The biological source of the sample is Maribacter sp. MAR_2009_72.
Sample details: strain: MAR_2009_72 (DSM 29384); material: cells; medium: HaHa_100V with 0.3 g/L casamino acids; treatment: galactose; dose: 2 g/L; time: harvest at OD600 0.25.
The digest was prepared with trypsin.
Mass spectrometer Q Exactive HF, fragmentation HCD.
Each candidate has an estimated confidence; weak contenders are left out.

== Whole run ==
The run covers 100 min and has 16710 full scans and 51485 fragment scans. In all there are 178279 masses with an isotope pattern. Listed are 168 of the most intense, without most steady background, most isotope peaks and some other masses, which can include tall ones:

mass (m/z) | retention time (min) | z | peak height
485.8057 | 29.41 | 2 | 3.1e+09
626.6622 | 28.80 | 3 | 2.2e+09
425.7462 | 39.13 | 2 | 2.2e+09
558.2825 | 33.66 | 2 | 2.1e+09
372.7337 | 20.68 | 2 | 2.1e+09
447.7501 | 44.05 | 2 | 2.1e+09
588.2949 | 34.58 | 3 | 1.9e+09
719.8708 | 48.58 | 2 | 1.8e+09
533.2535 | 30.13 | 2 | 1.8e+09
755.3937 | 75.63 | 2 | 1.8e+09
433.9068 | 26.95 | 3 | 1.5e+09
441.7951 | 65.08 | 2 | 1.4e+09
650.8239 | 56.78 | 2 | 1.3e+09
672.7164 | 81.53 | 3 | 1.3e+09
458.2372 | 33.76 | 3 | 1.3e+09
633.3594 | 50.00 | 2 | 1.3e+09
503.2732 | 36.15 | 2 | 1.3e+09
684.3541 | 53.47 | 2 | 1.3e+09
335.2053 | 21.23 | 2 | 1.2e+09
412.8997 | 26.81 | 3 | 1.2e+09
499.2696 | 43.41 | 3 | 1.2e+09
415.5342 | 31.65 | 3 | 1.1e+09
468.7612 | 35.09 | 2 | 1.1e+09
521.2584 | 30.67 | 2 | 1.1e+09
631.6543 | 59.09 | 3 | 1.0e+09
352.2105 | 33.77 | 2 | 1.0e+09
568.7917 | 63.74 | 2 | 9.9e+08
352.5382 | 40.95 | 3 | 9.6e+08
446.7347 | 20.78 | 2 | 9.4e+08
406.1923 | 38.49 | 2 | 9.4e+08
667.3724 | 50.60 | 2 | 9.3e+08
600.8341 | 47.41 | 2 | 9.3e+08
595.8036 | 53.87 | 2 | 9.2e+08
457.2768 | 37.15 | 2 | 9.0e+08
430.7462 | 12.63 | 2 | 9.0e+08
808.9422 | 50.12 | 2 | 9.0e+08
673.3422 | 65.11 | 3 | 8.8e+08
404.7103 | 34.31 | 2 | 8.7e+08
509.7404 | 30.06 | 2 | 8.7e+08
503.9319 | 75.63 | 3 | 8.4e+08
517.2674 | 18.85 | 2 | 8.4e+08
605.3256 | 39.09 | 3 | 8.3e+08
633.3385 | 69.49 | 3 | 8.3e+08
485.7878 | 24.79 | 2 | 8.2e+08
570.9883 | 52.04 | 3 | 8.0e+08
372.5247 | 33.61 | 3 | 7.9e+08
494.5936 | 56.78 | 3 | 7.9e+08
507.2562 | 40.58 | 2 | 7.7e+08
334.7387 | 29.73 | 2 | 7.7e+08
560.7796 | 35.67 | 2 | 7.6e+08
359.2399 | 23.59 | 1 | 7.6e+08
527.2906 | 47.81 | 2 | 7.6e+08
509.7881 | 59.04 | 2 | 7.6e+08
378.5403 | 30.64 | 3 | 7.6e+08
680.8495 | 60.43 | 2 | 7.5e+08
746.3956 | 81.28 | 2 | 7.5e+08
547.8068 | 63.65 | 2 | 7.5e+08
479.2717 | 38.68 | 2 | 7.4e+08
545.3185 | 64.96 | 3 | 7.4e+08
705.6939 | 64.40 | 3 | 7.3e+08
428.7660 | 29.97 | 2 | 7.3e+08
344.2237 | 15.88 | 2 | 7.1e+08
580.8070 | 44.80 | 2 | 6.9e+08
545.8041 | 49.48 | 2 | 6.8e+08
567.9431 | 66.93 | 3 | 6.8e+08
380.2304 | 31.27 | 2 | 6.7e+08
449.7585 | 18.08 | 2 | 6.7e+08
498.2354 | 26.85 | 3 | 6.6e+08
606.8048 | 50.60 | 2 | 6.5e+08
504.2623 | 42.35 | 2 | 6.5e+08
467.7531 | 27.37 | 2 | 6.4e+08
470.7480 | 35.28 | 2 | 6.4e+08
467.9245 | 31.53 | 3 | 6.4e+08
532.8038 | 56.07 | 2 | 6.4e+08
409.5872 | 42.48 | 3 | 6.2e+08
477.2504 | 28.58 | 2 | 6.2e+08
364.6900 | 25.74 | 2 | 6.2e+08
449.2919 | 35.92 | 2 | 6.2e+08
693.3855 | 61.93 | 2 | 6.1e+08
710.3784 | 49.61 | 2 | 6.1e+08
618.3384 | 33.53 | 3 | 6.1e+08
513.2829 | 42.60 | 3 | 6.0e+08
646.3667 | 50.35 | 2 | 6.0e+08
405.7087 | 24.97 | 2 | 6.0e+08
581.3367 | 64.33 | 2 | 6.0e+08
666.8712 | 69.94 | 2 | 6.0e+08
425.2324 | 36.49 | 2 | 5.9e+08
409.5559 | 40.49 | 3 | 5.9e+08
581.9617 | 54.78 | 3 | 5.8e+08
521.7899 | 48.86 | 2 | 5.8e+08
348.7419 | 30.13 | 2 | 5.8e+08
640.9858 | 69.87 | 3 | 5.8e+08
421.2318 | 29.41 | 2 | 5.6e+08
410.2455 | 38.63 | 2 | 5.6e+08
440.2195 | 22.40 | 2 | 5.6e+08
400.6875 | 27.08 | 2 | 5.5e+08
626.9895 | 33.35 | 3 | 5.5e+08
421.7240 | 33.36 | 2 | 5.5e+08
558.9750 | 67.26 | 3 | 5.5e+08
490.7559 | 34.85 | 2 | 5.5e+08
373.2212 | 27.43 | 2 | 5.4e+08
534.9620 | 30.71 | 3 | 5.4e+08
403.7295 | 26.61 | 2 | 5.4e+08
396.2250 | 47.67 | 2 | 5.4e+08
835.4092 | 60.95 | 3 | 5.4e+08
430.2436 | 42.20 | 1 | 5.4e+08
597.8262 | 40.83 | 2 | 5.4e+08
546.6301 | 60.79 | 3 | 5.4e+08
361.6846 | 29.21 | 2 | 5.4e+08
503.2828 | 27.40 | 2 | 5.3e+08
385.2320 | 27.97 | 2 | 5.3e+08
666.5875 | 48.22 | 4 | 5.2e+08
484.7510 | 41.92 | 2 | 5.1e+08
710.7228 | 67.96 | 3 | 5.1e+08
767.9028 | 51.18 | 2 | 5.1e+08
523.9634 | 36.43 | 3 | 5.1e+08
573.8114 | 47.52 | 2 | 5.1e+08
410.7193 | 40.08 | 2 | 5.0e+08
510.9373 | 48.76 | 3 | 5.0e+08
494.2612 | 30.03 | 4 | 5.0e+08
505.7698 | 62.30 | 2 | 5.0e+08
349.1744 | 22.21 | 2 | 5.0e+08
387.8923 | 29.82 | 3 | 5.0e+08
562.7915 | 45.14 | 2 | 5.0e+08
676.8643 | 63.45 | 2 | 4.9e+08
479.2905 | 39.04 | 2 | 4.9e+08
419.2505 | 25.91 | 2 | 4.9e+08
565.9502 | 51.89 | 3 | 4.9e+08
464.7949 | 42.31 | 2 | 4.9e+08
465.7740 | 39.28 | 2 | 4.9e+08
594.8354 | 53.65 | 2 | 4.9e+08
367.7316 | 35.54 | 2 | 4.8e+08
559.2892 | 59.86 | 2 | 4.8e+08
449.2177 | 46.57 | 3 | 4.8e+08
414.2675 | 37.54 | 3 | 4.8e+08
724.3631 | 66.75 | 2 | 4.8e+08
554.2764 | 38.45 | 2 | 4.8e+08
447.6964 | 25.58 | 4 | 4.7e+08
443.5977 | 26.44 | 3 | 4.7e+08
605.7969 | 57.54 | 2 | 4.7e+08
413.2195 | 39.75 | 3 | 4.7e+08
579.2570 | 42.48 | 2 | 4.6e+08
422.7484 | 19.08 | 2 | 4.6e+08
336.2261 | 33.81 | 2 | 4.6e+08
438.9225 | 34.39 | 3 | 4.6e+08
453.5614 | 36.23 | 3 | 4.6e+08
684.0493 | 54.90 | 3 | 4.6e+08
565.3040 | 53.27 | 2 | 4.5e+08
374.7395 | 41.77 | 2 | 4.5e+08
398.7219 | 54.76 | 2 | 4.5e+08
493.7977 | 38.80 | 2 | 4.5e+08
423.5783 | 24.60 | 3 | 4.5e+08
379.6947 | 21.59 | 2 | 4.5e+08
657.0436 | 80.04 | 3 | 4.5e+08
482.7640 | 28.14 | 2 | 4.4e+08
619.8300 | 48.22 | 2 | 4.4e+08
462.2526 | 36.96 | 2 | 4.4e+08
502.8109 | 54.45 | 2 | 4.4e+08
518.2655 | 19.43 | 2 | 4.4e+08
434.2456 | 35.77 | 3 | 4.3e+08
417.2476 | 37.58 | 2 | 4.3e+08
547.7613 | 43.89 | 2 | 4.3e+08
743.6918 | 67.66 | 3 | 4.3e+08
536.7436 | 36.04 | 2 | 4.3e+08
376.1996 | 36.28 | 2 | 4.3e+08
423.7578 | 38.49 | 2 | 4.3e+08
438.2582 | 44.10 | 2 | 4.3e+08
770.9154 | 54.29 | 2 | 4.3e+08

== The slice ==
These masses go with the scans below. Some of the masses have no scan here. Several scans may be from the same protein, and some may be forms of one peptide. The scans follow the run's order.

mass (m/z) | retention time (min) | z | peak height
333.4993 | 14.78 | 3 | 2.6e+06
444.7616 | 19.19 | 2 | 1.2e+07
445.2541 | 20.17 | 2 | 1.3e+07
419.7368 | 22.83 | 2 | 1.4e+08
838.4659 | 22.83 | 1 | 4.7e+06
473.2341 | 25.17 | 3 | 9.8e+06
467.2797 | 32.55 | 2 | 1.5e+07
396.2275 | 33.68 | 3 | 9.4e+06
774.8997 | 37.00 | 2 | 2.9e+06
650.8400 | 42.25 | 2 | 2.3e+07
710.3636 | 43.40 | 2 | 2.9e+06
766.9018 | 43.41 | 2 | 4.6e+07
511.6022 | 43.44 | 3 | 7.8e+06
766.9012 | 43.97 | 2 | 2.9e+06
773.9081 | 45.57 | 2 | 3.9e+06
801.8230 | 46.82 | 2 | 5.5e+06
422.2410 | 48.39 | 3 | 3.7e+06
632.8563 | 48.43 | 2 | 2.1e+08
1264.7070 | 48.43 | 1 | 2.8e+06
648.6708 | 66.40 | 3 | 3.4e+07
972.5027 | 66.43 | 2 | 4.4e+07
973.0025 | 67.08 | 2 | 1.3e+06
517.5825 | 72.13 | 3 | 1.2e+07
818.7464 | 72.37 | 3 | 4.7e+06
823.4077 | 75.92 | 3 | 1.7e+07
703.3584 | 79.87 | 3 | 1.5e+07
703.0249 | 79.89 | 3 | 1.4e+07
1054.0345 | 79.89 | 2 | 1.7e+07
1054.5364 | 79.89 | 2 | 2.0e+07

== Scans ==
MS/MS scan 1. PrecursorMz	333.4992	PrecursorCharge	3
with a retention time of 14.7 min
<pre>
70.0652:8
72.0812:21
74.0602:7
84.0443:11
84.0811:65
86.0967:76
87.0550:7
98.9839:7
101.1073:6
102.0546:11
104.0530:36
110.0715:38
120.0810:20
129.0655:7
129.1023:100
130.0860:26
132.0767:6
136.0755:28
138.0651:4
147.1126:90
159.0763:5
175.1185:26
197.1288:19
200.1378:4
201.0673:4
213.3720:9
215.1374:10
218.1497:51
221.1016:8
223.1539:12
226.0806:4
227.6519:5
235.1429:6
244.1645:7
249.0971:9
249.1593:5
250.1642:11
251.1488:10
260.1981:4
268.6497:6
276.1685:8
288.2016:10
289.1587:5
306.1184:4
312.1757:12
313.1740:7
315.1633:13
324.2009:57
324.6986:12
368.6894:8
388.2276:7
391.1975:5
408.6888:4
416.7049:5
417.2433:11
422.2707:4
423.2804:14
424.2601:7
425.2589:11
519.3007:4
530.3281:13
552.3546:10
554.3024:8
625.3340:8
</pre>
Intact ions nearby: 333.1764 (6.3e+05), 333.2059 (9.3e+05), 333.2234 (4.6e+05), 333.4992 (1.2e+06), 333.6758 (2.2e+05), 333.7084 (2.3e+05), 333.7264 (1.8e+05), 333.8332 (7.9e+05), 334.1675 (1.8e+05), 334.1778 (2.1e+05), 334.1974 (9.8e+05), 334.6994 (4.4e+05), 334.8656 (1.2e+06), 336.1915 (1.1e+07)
Putative IDs:
#1 MNQAELHR (moderate, 65%)
Annotation:
- 84.0443: imm(E-H2O)
- 86.0967: imm(L/I)
- 87.0550: imm(N)
- 102.0546: imm(E)
- 104.0530: imm(M)
- 110.0715: imm(H)
- 175.1185: y1
- 268.6497: y4-H2O^2+
- 312.1757: y2
- 313.1740: y5^2+
- 368.6894: y6-NH3^2+
- 425.2589: y3
- 554.3024: y4
- 625.3340: y5

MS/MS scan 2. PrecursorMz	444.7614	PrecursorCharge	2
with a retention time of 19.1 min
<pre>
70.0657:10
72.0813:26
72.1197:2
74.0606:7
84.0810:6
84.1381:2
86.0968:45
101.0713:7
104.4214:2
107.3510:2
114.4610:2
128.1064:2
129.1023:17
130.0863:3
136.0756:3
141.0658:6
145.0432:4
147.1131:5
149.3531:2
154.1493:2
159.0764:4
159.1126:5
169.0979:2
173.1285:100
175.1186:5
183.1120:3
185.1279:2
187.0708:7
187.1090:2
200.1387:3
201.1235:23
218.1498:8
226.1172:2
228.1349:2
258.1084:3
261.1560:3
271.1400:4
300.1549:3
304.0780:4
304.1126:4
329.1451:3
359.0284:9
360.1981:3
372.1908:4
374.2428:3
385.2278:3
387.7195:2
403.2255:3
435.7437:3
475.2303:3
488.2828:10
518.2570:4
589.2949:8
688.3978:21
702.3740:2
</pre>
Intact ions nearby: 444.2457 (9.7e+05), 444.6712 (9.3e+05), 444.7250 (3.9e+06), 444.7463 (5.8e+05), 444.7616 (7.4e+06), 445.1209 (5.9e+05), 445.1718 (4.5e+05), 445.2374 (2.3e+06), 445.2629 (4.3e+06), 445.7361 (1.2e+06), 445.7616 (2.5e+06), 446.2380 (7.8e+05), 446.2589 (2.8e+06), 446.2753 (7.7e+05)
Putative IDs:
#1 TVTVNGVAK (moderate, 75%)
From: Aminotransferase (SAMN05192540_0314, A0A1H4JDU5, Maribacter dokdonensis), if the peptide is right
Annotation:
- 72.0813: imm(V)
- 74.0606: a1
- 84.0810: imm(K-NH3)
- 129.1023: y1-H2O
- 130.0863: y1-NH3
- 147.1131: y1
- 173.1285: a2
- 183.1120: b2-H2O
- 200.1387: y2-H2O
- 201.1235: b2
- 218.1498: y2
- 228.1349: int GVA
- 271.1400: int VNG
- 372.1908: int TVNG
- 374.2428: y4
- 385.2278: y8-H2O^2+
- 488.2828: y5
- 688.3978: y7
Likely co-fragmented peptide: ADIADAANK, 2+, precursor 444.73. Ions: b2 187.0708, y2 261.1560, b3 300.1549, y5 518.2570, y6 589.2949, y7 702.3740

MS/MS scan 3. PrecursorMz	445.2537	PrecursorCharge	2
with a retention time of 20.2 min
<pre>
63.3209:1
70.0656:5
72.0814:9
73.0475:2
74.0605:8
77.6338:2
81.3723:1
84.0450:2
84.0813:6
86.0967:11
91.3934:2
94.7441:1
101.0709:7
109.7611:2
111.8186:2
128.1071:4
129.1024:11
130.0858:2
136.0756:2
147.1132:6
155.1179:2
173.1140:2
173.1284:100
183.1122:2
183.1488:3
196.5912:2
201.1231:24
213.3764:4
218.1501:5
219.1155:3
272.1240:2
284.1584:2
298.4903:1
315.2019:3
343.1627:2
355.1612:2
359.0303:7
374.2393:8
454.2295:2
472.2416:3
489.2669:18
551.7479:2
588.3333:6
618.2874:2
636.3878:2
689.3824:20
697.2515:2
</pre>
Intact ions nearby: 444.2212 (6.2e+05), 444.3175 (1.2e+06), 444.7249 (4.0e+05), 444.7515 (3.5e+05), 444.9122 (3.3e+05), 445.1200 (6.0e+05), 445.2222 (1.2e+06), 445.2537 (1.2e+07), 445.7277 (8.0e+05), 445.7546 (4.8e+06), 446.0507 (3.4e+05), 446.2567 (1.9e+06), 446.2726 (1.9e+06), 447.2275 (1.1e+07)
Putative IDs:
#1 TVTVN[Deamidated]GVAK (very high, 99%)
From: Aminotransferase (SAMN05192540_0314, A0A1H4JDU5, Maribacter dokdonensis)
Annotation:
- 72.0814: imm(V)
- 74.0605: a1
- 84.0813: imm(K-NH3)
- 129.1024: y1-H2O
- 130.0858: y1-NH3
- 147.1132: y1
- 173.1284: a2
- 183.1122: b2-H2O
- 201.1231: b2
- 218.1501: y2
- 272.1240: int VN[Deamidated]G
- 284.1584: b3-H2O
- 343.1627: int N[Deamidated]GVA
- 374.2393: y4
- 472.2416: y5-NH3
- 489.2669: y5
- 588.3333: y6
- 689.3824: y7

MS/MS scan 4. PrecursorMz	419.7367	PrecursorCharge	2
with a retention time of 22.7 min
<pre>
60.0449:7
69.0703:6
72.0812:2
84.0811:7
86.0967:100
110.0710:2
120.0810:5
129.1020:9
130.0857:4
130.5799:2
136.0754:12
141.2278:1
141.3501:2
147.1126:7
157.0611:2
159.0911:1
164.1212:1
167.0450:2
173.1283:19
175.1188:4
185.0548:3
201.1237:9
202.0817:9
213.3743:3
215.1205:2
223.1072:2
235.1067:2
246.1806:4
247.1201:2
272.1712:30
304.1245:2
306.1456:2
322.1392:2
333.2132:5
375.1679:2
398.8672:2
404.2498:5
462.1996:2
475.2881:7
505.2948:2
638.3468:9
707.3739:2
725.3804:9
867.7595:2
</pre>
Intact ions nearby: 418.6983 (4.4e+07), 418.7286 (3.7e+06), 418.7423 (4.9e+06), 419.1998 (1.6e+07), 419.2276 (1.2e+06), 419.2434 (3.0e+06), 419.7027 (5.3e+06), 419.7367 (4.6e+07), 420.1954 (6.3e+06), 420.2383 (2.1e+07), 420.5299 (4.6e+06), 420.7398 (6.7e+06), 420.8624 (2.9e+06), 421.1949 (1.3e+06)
Putative IDs:
#1 ISYAASVK (very high, 99%)
From: Aminotransferase (SAMN05192540_0314, A0A1H4JDU5, Maribacter dokdonensis)
Annotation:
- 60.0449: imm(S)
- 72.0812: imm(V)
- 84.0811: imm(K-NH3)
- 86.0967: imm(L/I)
- 129.1020: y1-H2O
- 130.0857: y1-NH3
- 136.0754: imm(Y)
- 147.1126: y1
- 173.1283: a2
- 201.1237: b2
- 235.1067: int YA
- 246.1806: y2
- 306.1456: int YAA
- 322.1392: int SYA
- 333.2132: y3
- 404.2498: y4
- 475.2881: y5
- 638.3468: y6
- 707.3739: y7-H2O
- 725.3804: y7

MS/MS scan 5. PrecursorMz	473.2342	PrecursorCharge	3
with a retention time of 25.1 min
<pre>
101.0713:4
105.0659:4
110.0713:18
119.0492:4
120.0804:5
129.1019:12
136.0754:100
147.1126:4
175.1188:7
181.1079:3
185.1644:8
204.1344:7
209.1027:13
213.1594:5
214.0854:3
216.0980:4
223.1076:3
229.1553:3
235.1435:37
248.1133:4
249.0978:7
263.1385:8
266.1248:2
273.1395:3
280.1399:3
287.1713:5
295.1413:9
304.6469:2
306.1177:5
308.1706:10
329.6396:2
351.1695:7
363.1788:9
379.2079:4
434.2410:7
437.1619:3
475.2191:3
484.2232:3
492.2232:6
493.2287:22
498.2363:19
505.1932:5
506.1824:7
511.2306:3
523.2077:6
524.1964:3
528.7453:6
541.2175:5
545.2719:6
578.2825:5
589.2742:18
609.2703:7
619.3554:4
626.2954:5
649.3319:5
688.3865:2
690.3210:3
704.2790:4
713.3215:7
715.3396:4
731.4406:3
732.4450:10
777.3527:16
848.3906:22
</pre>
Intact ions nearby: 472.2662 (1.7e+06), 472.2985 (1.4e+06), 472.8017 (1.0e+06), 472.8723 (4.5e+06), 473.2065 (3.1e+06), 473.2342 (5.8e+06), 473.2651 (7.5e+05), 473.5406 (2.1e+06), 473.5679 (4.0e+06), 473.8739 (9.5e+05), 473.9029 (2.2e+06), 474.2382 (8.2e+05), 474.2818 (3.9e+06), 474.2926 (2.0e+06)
Putative IDs:
#1 YVVAHASTPEGMR (very high, 99%)
Annotation:
- 110.0713: imm(H)
- 136.0754: imm(Y)
- 175.1188: y1
- 181.1079: int AH-CO
- 209.1027: int AH
- 235.1435: a2
- 263.1385: b2
- 280.1399: int AHA
- 295.1413: y5^2+
- 308.1706: int VAH
- 363.1788: y3
- 379.2079: int VAHA
- 484.2232: y9-H2O^2+
- 492.2232: y4
- 493.2287: y9^2+
- 528.7453: y10^2+
- 578.2825: y11^2+
- 589.2742: y5
- 690.3210: y6
- 777.3527: y7
- 848.3906: y8
Likely co-fragmented peptide: QHGMSYSQFM[Oxidation]GK, 3+, precursor 472.87. Ions: y1 147.1126, y2 204.1344, b2 266.1248, y3 351.1695, y4 498.2363, b5 541.2175, y5 626.2954, b6 704.2790

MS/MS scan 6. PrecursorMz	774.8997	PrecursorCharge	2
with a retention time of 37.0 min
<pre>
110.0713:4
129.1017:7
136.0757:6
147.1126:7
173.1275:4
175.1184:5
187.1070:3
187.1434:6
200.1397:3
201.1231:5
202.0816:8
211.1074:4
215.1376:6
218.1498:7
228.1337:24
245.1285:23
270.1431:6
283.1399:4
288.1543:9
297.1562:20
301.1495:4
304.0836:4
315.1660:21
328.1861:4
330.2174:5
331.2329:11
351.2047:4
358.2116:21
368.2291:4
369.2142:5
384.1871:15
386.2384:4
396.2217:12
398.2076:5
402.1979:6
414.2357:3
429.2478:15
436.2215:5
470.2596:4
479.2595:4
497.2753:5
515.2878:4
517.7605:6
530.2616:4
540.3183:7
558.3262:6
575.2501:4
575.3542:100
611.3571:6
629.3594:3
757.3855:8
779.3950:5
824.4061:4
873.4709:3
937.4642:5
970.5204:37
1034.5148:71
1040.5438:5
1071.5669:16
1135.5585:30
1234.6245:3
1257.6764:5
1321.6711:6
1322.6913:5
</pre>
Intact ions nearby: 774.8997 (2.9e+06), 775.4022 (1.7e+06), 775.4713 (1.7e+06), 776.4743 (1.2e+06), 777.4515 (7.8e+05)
Putative IDs:
#1 INSVTPSATLEM[Oxidation]AAK (very high, 99%)
From: Aminotransferase (SAMN05192540_0314, A0A1H4JDU5, Maribacter dokdonensis)
Annotation:
- 129.1017: y1-H2O
- 147.1126: y1
- 200.1397: a2
- 201.1231: y2-NH3
- 211.1074: b2-NH3
- 218.1498: y2
- 228.1337: b2
- 270.1431: int SVT-H2O
- 283.1399: int NSV-H2O
- 288.1543: int SVT
- 297.1562: b3-H2O
- 301.1495: int NSV
- 315.1660: b3
- 386.2384: a4
- 396.2217: b4-H2O
- 402.1979: int NSVT
- 414.2357: b4
- 436.2215: y4
- 470.2596: int PSATL
- 497.2753: b5-H2O
- 515.2878: b5
- 517.7605: y10^2+
- 779.3950: y7
- 873.4709: y9-CH4SO
- 937.4642: y9
- 970.5204: y10-CH4SO
- 1034.5148: y10
- 1071.5669: y11-CH4SO
- 1135.5585: y11
- 1234.6245: y12
- 1321.6711: y13

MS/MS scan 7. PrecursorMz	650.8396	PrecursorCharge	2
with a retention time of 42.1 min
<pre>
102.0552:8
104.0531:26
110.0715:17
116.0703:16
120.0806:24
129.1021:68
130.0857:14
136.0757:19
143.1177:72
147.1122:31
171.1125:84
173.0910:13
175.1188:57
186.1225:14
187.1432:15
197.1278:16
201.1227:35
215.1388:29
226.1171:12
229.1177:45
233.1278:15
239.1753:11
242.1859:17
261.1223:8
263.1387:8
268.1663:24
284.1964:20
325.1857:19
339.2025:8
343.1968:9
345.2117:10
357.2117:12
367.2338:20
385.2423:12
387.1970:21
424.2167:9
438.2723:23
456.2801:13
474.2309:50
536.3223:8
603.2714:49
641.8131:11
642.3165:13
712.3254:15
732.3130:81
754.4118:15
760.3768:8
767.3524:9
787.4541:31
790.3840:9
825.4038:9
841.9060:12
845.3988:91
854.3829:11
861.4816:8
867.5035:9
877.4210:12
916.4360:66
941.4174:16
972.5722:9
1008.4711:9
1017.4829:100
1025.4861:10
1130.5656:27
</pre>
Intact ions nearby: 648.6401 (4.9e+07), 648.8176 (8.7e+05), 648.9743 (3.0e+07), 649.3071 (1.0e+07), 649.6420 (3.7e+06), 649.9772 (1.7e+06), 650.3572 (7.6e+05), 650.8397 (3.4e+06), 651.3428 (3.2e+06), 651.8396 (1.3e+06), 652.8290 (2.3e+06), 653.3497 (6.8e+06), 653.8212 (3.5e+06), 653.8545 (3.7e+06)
Putative IDs:
#1 AVITALEESPDR (very high, 99%)
From: a variant or close relative of Aminotransferase (SAMN05192540_0314, A0A1H4JDU5, Maribacter dokdonensis)
Annotation:
- 102.0552: imm(E)
- 143.1177: a2
- 171.1125: b2
- 173.0910: int TA
- 175.1188: y1
- 187.1432: int IT-CO
- 197.1278: int IT-H2O
- 215.1388: int IT
- 284.1964: b3
- 367.2338: b4-H2O
- 385.2423: b4
- 387.1970: y3
- 438.2723: b5-H2O
- 456.2801: b5
- 474.2309: y4
- 603.2714: y5
- 732.3130: y6
- 845.3988: y7
- 916.4360: y8
- 1017.4829: y9
- 1130.5656: y10

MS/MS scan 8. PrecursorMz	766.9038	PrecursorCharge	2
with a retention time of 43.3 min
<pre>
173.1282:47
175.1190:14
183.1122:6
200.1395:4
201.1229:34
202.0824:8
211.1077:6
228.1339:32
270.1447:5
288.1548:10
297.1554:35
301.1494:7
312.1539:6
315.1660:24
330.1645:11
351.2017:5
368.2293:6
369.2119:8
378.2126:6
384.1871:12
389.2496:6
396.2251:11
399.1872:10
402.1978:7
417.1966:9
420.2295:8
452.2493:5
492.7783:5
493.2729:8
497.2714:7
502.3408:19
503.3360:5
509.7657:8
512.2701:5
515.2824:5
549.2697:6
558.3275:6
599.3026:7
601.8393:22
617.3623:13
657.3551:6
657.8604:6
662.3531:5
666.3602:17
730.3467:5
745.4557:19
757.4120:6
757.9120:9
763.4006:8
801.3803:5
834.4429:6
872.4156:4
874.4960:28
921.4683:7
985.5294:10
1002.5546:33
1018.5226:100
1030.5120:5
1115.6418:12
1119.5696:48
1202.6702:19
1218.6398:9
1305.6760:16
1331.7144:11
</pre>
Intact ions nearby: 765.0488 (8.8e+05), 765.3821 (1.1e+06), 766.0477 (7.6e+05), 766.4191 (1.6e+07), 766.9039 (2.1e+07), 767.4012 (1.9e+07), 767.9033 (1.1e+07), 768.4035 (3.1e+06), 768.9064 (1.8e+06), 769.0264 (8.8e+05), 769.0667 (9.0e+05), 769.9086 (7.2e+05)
Against scan 6, this peptide measures about 15.99 Da lighter. Shared peaks include that scan's b2, b3 and b5. Moved by the same mass, divided by the ion's charge: scan 6's y4 to 420.2295, y7 to 763.4006, y9 to 921.4683, y10 to 1018.5226, y10^2+ to 509.7657.
Putative IDs:
#1 INSVTPSATLEMAAK (very high, 99%)
From: Aminotransferase (SAMN05192540_0314, A0A1H4JDU5, Maribacter dokdonensis)
Annotation:
- 200.1395: a2
- 201.1229: y2-NH3
- 202.0824: int NS
- 211.1077: b2-NH3
- 228.1339: b2
- 270.1447: int SVT-H2O
- 288.1548: int SVT
- 297.1554: b3-H2O
- 301.1494: int NSV
- 315.1660: b3
- 396.2251: b4-H2O
- 402.1978: int NSVT
- 420.2295: y4
- 497.2714: b5-H2O
- 509.7657: y10^2+
- 515.2824: b5
- 549.2697: y5
- 599.3026: int PSATLE
- 662.3531: y6
- 763.4006: y7
- 834.4429: y8
- 921.4683: y9
- 1018.5226: y10
- 1119.5696: y11
- 1218.6398: y12
- 1305.6760: y13
Likely co-fragmented peptide: SLESLQEKDLTIR, 2+, precursor 766.42. Ions: y1 175.1190, b3 330.1645, y3 389.2496, b4 417.1966, y5 617.3623, y6 745.4557, y7 874.4960, y8 1002.5546, y9 1115.6418, y10 1202.6702, y11 1331.7144

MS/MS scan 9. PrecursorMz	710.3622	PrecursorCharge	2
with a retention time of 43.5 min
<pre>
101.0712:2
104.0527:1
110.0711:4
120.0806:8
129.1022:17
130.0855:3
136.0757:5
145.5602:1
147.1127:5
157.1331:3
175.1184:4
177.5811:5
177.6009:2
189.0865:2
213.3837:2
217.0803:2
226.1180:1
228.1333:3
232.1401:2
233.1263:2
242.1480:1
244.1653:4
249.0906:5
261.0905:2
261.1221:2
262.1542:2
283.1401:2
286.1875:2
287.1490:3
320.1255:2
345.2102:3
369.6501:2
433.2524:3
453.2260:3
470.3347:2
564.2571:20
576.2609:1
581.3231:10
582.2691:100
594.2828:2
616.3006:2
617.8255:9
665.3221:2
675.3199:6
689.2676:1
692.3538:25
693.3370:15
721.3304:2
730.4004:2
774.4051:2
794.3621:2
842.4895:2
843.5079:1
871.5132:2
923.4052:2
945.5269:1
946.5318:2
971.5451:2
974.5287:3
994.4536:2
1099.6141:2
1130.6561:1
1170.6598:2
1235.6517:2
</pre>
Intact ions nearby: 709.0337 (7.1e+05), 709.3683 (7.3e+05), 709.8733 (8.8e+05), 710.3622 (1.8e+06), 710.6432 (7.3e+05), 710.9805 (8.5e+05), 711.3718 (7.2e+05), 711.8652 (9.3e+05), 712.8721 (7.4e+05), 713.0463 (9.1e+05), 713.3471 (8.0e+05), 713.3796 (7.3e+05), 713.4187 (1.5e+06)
Putative IDs:
#1 M[Oxidation]TAEQLEAAITPK at M+1 (low, 55%)
From: Aminotransferase (SAMN05192540_0314, A0A1H4JDU5, Maribacter dokdonensis), if the peptide is right
Annotation:
- 101.0712: imm(Q)
- 104.0527: imm(M)
- 129.1022: y1-H2O
- 130.0855: y1-NH3
- 147.1127: y1
- 244.1653: y2
- 249.0906: b2
- 320.1255: b3
- 345.2102: y3
- 842.4895: y8
- 1099.6141: y10
- 1170.6598: y11

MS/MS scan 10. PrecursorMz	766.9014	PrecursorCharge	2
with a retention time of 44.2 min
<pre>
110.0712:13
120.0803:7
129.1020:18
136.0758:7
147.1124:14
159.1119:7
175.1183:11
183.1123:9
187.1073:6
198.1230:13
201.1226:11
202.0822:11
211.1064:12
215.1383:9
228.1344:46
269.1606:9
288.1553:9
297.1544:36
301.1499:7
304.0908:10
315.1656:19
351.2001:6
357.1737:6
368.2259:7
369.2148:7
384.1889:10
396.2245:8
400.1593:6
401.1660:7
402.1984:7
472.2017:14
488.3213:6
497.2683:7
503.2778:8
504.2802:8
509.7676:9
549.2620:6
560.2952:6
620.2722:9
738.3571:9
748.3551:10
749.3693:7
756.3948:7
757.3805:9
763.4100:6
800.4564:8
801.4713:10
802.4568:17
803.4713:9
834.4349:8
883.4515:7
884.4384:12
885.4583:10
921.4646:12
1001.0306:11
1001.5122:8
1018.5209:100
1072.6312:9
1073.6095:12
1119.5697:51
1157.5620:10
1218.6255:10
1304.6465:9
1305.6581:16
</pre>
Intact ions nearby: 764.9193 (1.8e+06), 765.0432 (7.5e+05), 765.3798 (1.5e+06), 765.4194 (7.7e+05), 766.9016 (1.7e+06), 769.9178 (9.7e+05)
The same precursor as scan 8. The peaks in common include that scan's y7, y8, y9, y10, y10^2+, y11, y12 and y13.
Putative IDs:
#1 INSVTPSATLEMAAK (very high, 99%)
From: Aminotransferase (SAMN05192540_0314, A0A1H4JDU5, Maribacter dokdonensis)
Annotation:
- 129.1020: y1-H2O
- 147.1124: y1
- 159.1119: int SV-CO
- 187.1073: int SV
- 201.1226: y2-NH3
- 202.0822: int NS
- 211.1064: b2-NH3
- 215.1383: int TL
- 228.1344: b2
- 288.1553: int SVT
- 297.1544: b3-H2O
- 301.1499: int NSV
- 315.1656: b3
- 357.1737: int TPSA
- 396.2245: b4-H2O
- 402.1984: int NSVT
- 497.2683: b5-H2O
- 509.7676: y10^2+
- 549.2620: y5
- 560.2952: y11^2+
- 763.4100: y7
- 834.4349: y8
- 921.4646: y9
- 1001.5122: y10-NH3
- 1018.5209: y10
- 1119.5697: y11
- 1218.6255: y12
- 1305.6581: y13

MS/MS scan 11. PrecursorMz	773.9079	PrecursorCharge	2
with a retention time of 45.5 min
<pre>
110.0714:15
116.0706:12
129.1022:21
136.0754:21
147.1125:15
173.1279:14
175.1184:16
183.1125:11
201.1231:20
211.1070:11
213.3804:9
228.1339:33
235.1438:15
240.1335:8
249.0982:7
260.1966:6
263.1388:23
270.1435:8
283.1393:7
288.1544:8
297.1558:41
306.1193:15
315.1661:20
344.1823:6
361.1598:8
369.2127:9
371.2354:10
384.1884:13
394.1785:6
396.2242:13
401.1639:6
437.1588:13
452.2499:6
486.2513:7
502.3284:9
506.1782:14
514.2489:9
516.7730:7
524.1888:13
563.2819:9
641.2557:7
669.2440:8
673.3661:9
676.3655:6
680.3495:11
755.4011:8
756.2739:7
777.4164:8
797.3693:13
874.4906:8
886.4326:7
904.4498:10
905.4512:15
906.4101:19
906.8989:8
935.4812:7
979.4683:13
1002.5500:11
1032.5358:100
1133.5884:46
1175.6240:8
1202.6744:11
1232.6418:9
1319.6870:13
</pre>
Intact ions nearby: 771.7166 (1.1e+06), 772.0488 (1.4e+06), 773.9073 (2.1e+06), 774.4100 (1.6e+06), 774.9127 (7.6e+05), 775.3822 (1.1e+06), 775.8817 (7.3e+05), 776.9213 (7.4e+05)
Relative to scan 8, the neutral mass is about 14.01 Da heavier. Shared peaks include scan 8's b2 and b3. Moved by the same mass: that scan's y5 to 563.2819, y6 to 676.3655, y7 to 777.4164, y9 to 935.4812, y10 to 1032.5358.
Putative IDs:
#1 INSVTPSATLE[Methyl]MAAK (high, 85%)
From: Aminotransferase (SAMN05192540_0314, A0A1H4JDU5, Maribacter dokdonensis)
Annotation:
- 129.1022: y1-H2O
- 147.1125: y1
- 201.1231: y2-NH3
- 211.1070: b2-NH3
- 228.1339: b2
- 270.1435: int SVT-H2O
- 288.1544: int SVT
- 297.1558: b3-H2O
- 315.1661: b3
- 396.2242: b4-H2O
- 516.7730: y10^2+
- 563.2819: y5
- 676.3655: y6
- 777.4164: y7
- 935.4812: y9
- 1032.5358: y10
- 1133.5884: y11
- 1232.6418: y12
- 1319.6870: y13

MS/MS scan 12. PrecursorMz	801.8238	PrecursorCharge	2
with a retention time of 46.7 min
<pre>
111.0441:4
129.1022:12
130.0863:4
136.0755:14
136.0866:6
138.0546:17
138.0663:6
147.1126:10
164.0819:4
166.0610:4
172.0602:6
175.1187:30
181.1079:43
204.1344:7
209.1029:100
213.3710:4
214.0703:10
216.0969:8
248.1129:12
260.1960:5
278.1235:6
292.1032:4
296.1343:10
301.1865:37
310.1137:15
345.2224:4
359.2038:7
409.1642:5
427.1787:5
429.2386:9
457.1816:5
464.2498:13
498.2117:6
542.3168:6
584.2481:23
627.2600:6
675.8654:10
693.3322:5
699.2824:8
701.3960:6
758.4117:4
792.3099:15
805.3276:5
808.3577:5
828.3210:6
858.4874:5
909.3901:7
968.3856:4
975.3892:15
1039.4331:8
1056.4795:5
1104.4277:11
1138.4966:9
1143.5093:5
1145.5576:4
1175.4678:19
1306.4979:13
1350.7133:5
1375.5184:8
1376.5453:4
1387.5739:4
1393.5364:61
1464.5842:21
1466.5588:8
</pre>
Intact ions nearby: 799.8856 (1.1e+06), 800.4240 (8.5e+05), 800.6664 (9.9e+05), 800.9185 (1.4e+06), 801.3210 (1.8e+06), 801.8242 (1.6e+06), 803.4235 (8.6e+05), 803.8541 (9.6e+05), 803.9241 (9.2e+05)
Putative IDs:
#1 HASMAEFEDMYDR at M+1 (very high, 99%)
From: Aminotransferase (SAMN05192540_0314, A0A1H4JDU5, Maribacter dokdonensis)
Annotation:
- 136.0755: imm(Y)
- 175.1187: y1
- 181.1079: a2
- 209.1029: b2
- 278.1235: b3-H2O
- 296.1343: b3
- 409.1642: b4-H2O
- 427.1787: b4
- 498.2117: b5
- 584.2481: y4
- 627.2600: b6
- 699.2824: y5
- 792.3099: precursor-H2O^2+
- 828.3210: y6
- 975.3892: y7
- 1104.4277: y8
- 1175.4678: y9
- 1306.4979: y10
- 1375.5184: y11-H2O
- 1393.5364: y11
- 1464.5842: y12

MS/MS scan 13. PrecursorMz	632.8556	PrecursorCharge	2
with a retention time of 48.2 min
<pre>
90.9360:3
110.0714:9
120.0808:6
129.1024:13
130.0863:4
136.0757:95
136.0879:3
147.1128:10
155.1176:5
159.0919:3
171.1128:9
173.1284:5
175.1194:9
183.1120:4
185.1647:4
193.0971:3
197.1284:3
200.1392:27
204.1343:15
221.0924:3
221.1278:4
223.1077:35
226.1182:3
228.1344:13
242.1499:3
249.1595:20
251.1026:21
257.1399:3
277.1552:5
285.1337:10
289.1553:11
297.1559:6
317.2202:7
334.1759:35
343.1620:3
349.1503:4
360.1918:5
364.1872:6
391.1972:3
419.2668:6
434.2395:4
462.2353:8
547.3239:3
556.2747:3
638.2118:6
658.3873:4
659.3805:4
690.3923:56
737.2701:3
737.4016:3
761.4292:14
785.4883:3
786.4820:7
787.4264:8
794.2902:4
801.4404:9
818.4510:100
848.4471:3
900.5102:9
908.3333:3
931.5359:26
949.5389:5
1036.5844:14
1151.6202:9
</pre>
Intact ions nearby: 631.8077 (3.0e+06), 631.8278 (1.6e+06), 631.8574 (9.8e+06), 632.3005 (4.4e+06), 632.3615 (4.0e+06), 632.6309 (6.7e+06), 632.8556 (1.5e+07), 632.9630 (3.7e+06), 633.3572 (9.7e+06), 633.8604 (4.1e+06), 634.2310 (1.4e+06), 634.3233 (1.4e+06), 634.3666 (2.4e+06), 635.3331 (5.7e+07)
Putative IDs:
#1 IGYIGAPAYIAR (very high, 99%)
From: Aminotransferase (SAMN05192540_0314, A0A1H4JDU5, Maribacter dokdonensis)
Annotation:
- 136.0757: imm(Y)
- 171.1128: b2
- 175.1194: y1
- 193.0971: int GY-CO
- 221.0924: int GY
- 226.1182: int GAP
- 242.1499: int IGA
- 249.1595: int YI-CO
- 277.1552: int YI
- 297.1559: int GAPA
- 334.1759: b3
- 391.1972: int GYIG
- 690.3923: y6
- 761.4292: y7
- 818.4510: y8
- 931.5359: y9
- 1151.6202: y11

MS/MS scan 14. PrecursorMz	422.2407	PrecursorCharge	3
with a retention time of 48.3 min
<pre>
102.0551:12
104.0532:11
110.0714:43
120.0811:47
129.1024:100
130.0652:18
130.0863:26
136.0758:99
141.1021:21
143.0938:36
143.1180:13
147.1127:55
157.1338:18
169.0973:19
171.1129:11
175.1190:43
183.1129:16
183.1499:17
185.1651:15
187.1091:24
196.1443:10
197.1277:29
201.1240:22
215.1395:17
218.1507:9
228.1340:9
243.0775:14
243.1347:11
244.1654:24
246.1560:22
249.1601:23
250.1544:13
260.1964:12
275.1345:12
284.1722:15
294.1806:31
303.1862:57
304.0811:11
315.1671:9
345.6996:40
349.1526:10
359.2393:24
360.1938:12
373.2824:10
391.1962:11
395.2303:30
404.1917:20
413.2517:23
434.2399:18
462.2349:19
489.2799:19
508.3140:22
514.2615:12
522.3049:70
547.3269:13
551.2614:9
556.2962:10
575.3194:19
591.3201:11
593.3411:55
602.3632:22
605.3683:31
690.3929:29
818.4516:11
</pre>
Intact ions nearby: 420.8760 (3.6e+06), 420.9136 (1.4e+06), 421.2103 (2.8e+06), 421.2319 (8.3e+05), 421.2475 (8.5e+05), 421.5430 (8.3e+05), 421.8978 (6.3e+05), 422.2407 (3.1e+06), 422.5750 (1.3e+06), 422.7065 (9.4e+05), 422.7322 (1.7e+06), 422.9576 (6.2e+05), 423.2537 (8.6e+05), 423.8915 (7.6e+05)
The same neutral mass as scan 13, in a different charge state and at about the same time. Shared peaks include scan 13's b2, y1, y6 and y8.
Putative IDs:
#1 IGYIGAPAYIAR (very high, 99%)
From: Aminotransferase (SAMN05192540_0314, A0A1H4JDU5, Maribacter dokdonensis)
Annotation:
- 136.0758: imm(Y)
- 143.1180: a2
- 171.1129: b2
- 175.1190: y1
- 246.1560: y2
- 345.6996: y6^2+
- 359.2393: y3
- 391.1962: int GYIG
- 522.3049: y4
- 547.3269: a6
- 575.3194: b6
- 593.3411: y5
- 690.3929: y6
- 818.4516: y8

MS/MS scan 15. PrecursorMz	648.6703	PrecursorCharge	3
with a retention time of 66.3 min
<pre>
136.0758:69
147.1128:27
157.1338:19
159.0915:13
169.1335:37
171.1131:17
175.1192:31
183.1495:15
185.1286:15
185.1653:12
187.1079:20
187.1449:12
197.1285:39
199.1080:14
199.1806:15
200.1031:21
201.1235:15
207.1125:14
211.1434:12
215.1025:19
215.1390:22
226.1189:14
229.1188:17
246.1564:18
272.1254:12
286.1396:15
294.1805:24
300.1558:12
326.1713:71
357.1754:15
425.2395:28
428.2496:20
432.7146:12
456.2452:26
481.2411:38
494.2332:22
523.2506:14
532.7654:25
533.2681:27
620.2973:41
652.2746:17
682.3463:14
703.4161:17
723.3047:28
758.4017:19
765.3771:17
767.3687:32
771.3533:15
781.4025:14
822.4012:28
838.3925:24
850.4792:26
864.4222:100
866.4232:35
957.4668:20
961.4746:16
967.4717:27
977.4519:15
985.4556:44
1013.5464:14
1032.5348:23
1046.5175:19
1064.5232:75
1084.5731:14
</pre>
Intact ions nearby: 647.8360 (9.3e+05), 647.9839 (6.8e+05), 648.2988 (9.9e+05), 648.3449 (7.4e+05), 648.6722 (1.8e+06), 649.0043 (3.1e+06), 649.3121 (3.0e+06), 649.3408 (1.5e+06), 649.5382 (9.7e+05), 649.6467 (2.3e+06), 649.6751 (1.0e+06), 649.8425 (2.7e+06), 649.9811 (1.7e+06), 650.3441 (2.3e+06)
Putative IDs:
#1 LADGVPVEVPTTLENDFK (very high, 99%)
From: Aminotransferase (SAMN05192540_0314, A0A1H4JDU5, Maribacter dokdonensis)
Annotation:
- 147.1128: y1
- 157.1338: a2
- 185.1286: b2
- 272.1254: int DGV
- 294.1805: y2
- 300.1558: b3
- 326.1713: int PVE
- 357.1754: b4
- 425.2395: int VPVE
- 428.2496: a5
- 456.2452: b5
- 523.2506: y4
- 532.7654: y9^2+
- 533.2681: y9^2+ iso1
- 765.3771: y6
- 781.4025: b8
- 866.4232: y7
- 967.4717: y8
- 1046.5175: y9-H2O
- 1064.5232: y9

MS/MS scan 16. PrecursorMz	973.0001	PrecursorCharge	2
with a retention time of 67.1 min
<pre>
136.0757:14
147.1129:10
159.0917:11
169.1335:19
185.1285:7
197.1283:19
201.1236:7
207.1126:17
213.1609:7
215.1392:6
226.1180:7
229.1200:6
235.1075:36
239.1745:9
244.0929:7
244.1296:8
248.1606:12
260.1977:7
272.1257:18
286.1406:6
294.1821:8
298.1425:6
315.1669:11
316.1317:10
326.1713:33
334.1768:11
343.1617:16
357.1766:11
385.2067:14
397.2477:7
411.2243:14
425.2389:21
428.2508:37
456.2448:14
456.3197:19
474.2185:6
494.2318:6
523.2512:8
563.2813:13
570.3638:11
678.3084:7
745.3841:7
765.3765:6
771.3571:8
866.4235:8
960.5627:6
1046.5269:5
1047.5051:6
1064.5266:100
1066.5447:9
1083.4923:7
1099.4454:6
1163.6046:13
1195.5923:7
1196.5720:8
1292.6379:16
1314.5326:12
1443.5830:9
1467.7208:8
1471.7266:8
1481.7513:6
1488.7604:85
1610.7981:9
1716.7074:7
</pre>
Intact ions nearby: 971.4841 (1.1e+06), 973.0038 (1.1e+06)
Putative IDs:
#1 LADGVPVEVPTTLENDFK at M+1 (very high, 99%)
From: Aminotransferase (SAMN05192540_0314, A0A1H4JDU5, Maribacter dokdonensis)
Annotation:
- 147.1129: y1
- 185.1285: b2
- 244.0929: int ADG
- 272.1257: int DGV
- 294.1821: y2
- 326.1713: int PVE
- 343.1617: int ADGV
- 357.1766: b4
- 425.2389: int VPVE
- 428.2508: a5
- 456.2448: b5
- 523.2512: y4
- 765.3765: y6
- 866.4235: y7
- 1047.5051: y9-NH3
- 1064.5266: y9
- 1163.6046: y10
- 1292.6379: y11
- 1471.7266: y13-NH3
- 1488.7604: y13

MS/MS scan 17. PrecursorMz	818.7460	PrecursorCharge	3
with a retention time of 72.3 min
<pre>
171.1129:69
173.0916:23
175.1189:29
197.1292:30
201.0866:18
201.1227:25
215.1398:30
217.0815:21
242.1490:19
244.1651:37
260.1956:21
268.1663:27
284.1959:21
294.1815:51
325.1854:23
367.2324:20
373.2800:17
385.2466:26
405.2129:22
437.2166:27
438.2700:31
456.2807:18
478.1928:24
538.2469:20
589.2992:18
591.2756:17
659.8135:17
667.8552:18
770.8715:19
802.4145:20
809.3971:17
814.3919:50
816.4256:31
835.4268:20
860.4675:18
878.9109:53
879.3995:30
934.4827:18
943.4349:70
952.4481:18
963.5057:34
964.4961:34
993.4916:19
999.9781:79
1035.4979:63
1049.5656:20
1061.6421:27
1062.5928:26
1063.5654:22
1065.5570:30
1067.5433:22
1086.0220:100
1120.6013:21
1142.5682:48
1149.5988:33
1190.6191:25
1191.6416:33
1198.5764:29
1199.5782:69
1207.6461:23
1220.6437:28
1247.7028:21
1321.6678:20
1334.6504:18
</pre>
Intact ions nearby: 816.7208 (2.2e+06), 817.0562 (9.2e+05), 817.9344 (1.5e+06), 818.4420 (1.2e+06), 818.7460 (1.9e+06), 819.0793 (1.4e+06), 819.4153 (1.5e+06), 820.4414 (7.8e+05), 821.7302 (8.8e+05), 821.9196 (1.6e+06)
Relative to scan 7, this peptide measures about 1153.55 Da heavier. Recurring here: that scan's b2, b3, b4 and b5.
Putative IDs:
#1 AVITALEESPDRIQYMVDEFK (very high, 99%)
From: a variant or close relative of Aminotransferase (SAMN05192540_0314, A0A1H4JDU5, Maribacter dokdonensis)
Annotation:
- 171.1129: b2
- 173.0916: int TA
- 197.1292: int IT-H2O
- 215.1398: int IT
- 217.0815: int ES
- 242.1490: int IQ
- 284.1959: b3
- 294.1815: y2
- 367.2324: b4-H2O
- 385.2466: b4
- 405.2129: y3-H2O
- 438.2700: b5-H2O
- 456.2807: b5
- 538.2469: y4
- 770.8715: y12^2+
- 814.3919: y13^2+
- 835.4268: b15-NH3^2+
- 878.9109: y14^2+
- 943.4349: y15^2+
- 999.9781: y16^2+
- 1035.4979: y17^2+
- 1086.0220: y18^2+
- 1142.5682: y19^2+

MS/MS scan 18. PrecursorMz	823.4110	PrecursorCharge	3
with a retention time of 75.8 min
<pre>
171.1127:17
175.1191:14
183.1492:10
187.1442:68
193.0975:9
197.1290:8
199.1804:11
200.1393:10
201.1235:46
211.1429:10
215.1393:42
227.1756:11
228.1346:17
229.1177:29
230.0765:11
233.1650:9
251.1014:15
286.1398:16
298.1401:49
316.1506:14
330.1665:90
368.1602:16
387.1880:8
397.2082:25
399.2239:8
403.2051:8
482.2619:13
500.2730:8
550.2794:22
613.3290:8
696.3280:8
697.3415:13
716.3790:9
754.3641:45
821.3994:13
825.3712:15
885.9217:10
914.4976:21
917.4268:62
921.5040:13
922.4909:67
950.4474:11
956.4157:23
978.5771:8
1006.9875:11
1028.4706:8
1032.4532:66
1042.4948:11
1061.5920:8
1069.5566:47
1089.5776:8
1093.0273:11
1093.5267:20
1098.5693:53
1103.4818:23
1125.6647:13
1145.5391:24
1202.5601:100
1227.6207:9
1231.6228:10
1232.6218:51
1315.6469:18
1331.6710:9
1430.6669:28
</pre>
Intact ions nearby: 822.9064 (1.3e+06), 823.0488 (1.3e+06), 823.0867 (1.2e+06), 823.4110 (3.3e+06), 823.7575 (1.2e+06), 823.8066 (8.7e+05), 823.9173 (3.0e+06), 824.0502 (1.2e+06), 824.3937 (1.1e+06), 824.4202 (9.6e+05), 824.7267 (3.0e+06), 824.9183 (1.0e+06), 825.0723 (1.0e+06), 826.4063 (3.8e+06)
Putative IDs: no reliable match

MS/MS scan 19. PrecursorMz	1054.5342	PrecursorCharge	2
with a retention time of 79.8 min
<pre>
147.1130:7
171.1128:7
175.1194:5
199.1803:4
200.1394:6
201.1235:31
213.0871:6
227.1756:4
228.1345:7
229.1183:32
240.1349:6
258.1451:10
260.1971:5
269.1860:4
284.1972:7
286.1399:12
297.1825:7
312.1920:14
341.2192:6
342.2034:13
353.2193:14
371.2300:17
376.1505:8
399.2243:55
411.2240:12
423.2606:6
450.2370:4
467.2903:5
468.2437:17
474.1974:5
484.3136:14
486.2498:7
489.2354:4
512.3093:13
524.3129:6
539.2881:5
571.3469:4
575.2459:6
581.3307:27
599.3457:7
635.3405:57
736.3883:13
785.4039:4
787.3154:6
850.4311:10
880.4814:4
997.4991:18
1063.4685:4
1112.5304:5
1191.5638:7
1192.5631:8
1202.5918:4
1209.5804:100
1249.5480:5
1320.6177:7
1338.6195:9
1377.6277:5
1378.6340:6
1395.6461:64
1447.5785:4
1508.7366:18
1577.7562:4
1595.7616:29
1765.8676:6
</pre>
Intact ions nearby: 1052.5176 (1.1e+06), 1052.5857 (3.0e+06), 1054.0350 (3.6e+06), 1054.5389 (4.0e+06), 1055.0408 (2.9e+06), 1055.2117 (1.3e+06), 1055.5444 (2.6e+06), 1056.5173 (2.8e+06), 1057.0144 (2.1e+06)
Putative IDs:
#1 DIIGLSLGEPDFNTPDYIK at M+1 (very high, 99%)
From: Aminotransferase (SAMN05192540_0314, A0A1H4JDU5, Maribacter dokdonensis)
Annotation:
- 147.1130: y1
- 171.1128: int IG
- 199.1803: int II-CO
- 201.1235: a2
- 213.0871: int PD
- 227.1756: int II
- 229.1183: b2
- 240.1349: int GLS-H2O
- 258.1451: int GLS
- 260.1971: y2
- 284.1972: int IIG
- 342.2034: b3
- 371.2300: a4
- 376.1505: int PDY
- 399.2243: b4
- 423.2606: y3
- 474.1974: int PDFN
- 484.3136: a5
- 489.2354: int PDYI
- 512.3093: b5
- 571.3469: a6
- 575.2459: int PDFNT
- 581.3307: b6-H2O
- 599.3457: b6
- 635.3405: y5
- 736.3883: y6
- 850.4311: y7
- 880.4814: b9-H2O
- 997.4991: y8
- 1112.5304: y9
- 1191.5638: y10-H2O
- 1192.5631: y10-NH3
- 1209.5804: y10
- 1320.6177: y11-H2O
- 1338.6195: y11
- 1377.6277: y12-H2O
- 1378.6340: y12-H2O iso1
- 1395.6461: y12
- 1508.7366: y13
- 1577.7562: y14-H2O
- 1595.7616: y14
- 1765.8676: y16

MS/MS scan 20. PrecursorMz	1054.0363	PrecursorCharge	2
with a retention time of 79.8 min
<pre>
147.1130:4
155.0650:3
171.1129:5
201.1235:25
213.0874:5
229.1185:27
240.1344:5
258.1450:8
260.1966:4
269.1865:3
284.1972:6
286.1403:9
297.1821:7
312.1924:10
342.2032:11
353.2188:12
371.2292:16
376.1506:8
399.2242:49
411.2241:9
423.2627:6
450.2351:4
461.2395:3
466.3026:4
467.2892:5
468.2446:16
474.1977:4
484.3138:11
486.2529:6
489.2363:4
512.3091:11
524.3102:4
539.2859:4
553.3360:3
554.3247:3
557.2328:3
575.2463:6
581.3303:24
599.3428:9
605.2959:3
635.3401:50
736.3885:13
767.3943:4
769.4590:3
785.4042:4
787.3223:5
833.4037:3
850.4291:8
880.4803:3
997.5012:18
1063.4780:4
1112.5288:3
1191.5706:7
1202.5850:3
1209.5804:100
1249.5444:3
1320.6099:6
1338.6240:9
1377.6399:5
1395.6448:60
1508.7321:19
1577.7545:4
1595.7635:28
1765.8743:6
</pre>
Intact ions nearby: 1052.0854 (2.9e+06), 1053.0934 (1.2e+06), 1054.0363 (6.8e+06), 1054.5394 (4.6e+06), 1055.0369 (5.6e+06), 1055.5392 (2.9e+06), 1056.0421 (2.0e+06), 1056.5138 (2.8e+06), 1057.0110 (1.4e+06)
Putative IDs:
#1 DIIGLSLGEPDFNTPDYIK (very high, 99%)
From: Aminotransferase (SAMN05192540_0314, A0A1H4JDU5, Maribacter dokdonensis)
Annotation:
- 147.1130: y1
- 171.1129: int IG
- 201.1235: a2
- 213.0874: int PD
- 229.1185: b2
- 240.1344: int GLS-H2O
- 258.1450: int GLS
- 260.1966: y2
- 284.1972: int IIG
- 342.2032: b3
- 371.2292: a4
- 376.1506: int PDY
- 399.2242: b4
- 423.2627: y3
- 474.1977: int PDFN
- 484.3138: a5
- 489.2363: int PDYI
- 512.3091: b5
- 575.2463: int PDFNT
- 581.3303: b6-H2O
- 599.3428: b6
- 605.2959: y10^2+
- 635.3401: y5
- 736.3885: y6
- 833.4037: y7-NH3
- 850.4291: y7
- 880.4803: b9-H2O
- 997.5012: y8
- 1112.5288: y9
- 1191.5706: y10-H2O
- 1209.5804: y10
- 1320.6099: y11-H2O
- 1338.6240: y11
- 1377.6399: y12-H2O
- 1395.6448: y12
- 1508.7321: y13
- 1577.7545: y14-H2O
- 1595.7635: y14
- 1765.8743: y16

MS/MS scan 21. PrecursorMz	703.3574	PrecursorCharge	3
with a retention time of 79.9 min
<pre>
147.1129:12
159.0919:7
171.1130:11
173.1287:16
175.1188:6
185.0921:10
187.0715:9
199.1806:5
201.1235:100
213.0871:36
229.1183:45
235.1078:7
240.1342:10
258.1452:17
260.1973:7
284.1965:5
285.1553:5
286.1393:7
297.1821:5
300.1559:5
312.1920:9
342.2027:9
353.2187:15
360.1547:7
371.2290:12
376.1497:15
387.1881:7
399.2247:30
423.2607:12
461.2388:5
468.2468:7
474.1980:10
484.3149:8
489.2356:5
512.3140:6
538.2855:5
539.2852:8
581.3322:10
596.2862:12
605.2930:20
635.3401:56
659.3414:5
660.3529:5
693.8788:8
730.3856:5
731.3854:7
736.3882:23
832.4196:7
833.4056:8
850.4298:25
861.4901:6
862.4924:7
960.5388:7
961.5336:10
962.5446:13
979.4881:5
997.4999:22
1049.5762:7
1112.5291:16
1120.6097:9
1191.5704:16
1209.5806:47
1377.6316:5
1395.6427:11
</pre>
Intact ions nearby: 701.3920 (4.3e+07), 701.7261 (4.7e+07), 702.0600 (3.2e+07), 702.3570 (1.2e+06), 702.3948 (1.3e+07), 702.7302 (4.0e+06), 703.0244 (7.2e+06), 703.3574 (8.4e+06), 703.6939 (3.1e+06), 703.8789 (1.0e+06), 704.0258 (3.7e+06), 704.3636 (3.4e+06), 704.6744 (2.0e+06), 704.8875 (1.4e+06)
Putative IDs:
#1 DIIGLSLGEPDFNTPDYIK at M+1 (very high, 99%)
From: Aminotransferase (SAMN05192540_0314, A0A1H4JDU5, Maribacter dokdonensis)
Annotation:
- 147.1129: y1
- 171.1130: int IG
- 185.0921: int PD-CO
- 187.0715: int GE
- 201.1235: a2
- 213.0871: int PD
- 229.1183: b2
- 240.1342: int GLS-H2O
- 258.1452: int GLS
- 260.1973: y2
- 284.1965: int IIG
- 300.1559: int LGE
- 342.2027: b3
- 360.1547: int PDF
- 371.2290: a4
- 376.1497: int PDY
- 387.1881: int SLGE
- 399.2247: b4
- 423.2607: y3
- 474.1980: int PDFN
- 489.2356: int PDYI
- 538.2855: y4
- 539.2852: y4 iso1
- 581.3322: b6-H2O
- 596.2862: y10-H2O^2+
- 605.2930: y10^2+
- 635.3401: y5
- 736.3882: y6
- 832.4196: y7-H2O
- 833.4056: y7-NH3
- 850.4298: y7
- 979.4881: y8-H2O
- 997.4999: y8
- 1112.5291: y9
- 1191.5704: y10-H2O
- 1209.5806: y10
- 1377.6316: y12-H2O
- 1395.6427: y12

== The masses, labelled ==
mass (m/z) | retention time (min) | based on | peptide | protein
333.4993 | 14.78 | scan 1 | MNQAELHR (uncertain) | -
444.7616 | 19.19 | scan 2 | TVTVNGVAK (uncertain) | Aminotransferase (A0A1H4JDU5), if the peptide is right
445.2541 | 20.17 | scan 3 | TVTVN[Deamidated]GVAK | Aminotransferase (A0A1H4JDU5)
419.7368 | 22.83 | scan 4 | ISYAASVK | Aminotransferase (A0A1H4JDU5)
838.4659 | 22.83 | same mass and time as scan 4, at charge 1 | ISYAASVK | Aminotransferase (A0A1H4JDU5)
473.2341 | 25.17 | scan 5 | YVVAHASTPEGMR | -
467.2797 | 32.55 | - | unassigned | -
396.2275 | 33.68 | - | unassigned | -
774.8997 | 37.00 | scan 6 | INSVTPSATLEM[Oxidation]AAK | Aminotransferase (A0A1H4JDU5)
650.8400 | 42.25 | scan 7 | AVITALEESPDR | a variant or close relative of Aminotransferase (A0A1H4JDU5)
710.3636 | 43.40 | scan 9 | M[Oxidation]TAEQLEAAITPK at M+1 (uncertain) | Aminotransferase (A0A1H4JDU5), if the peptide is right
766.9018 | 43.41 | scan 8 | INSVTPSATLEMAAK | Aminotransferase (A0A1H4JDU5)
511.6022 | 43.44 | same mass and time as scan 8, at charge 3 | INSVTPSATLEMAAK | Aminotransferase (A0A1H4JDU5)
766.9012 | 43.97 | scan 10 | INSVTPSATLEMAAK | Aminotransferase (A0A1H4JDU5)
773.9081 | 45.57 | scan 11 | INSVTPSATLE[Methyl]MAAK | Aminotransferase (A0A1H4JDU5)
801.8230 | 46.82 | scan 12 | HASMAEFEDMYDR at M+1 | Aminotransferase (A0A1H4JDU5)
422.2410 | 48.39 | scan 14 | IGYIGAPAYIAR | Aminotransferase (A0A1H4JDU5)
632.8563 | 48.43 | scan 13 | IGYIGAPAYIAR | Aminotransferase (A0A1H4JDU5)
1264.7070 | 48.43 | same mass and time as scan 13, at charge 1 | IGYIGAPAYIAR | Aminotransferase (A0A1H4JDU5)
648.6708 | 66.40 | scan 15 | LADGVPVEVPTTLENDFK | Aminotransferase (A0A1H4JDU5)
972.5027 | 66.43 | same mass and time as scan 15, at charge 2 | LADGVPVEVPTTLENDFK | Aminotransferase (A0A1H4JDU5)
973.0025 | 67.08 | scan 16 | LADGVPVEVPTTLENDFK at M+1 | Aminotransferase (A0A1H4JDU5)
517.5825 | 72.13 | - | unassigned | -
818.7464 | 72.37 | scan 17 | AVITALEESPDRIQYMVDEFK | a variant or close relative of Aminotransferase (A0A1H4JDU5)
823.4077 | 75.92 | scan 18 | unassigned | -
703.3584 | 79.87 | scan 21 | DIIGLSLGEPDFNTPDYIK at M+1 | Aminotransferase (A0A1H4JDU5)
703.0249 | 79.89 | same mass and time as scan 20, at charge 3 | DIIGLSLGEPDFNTPDYIK | Aminotransferase (A0A1H4JDU5)
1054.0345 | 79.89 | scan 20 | DIIGLSLGEPDFNTPDYIK | Aminotransferase (A0A1H4JDU5)
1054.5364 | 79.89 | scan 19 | DIIGLSLGEPDFNTPDYIK at M+1 | Aminotransferase (A0A1H4JDU5)

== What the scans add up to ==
- Scans 3, 4, 6, 7, 8, 10, 11, 12, 13, 14, 15, 16, 17, 19, 20 and 21: 9 peptides of Aminotransferase (SAMN05192540_0314, A0A1H4JDU5, Maribacter dokdonensis) or of its close relatives. Scans 2 and 9 may belong here too.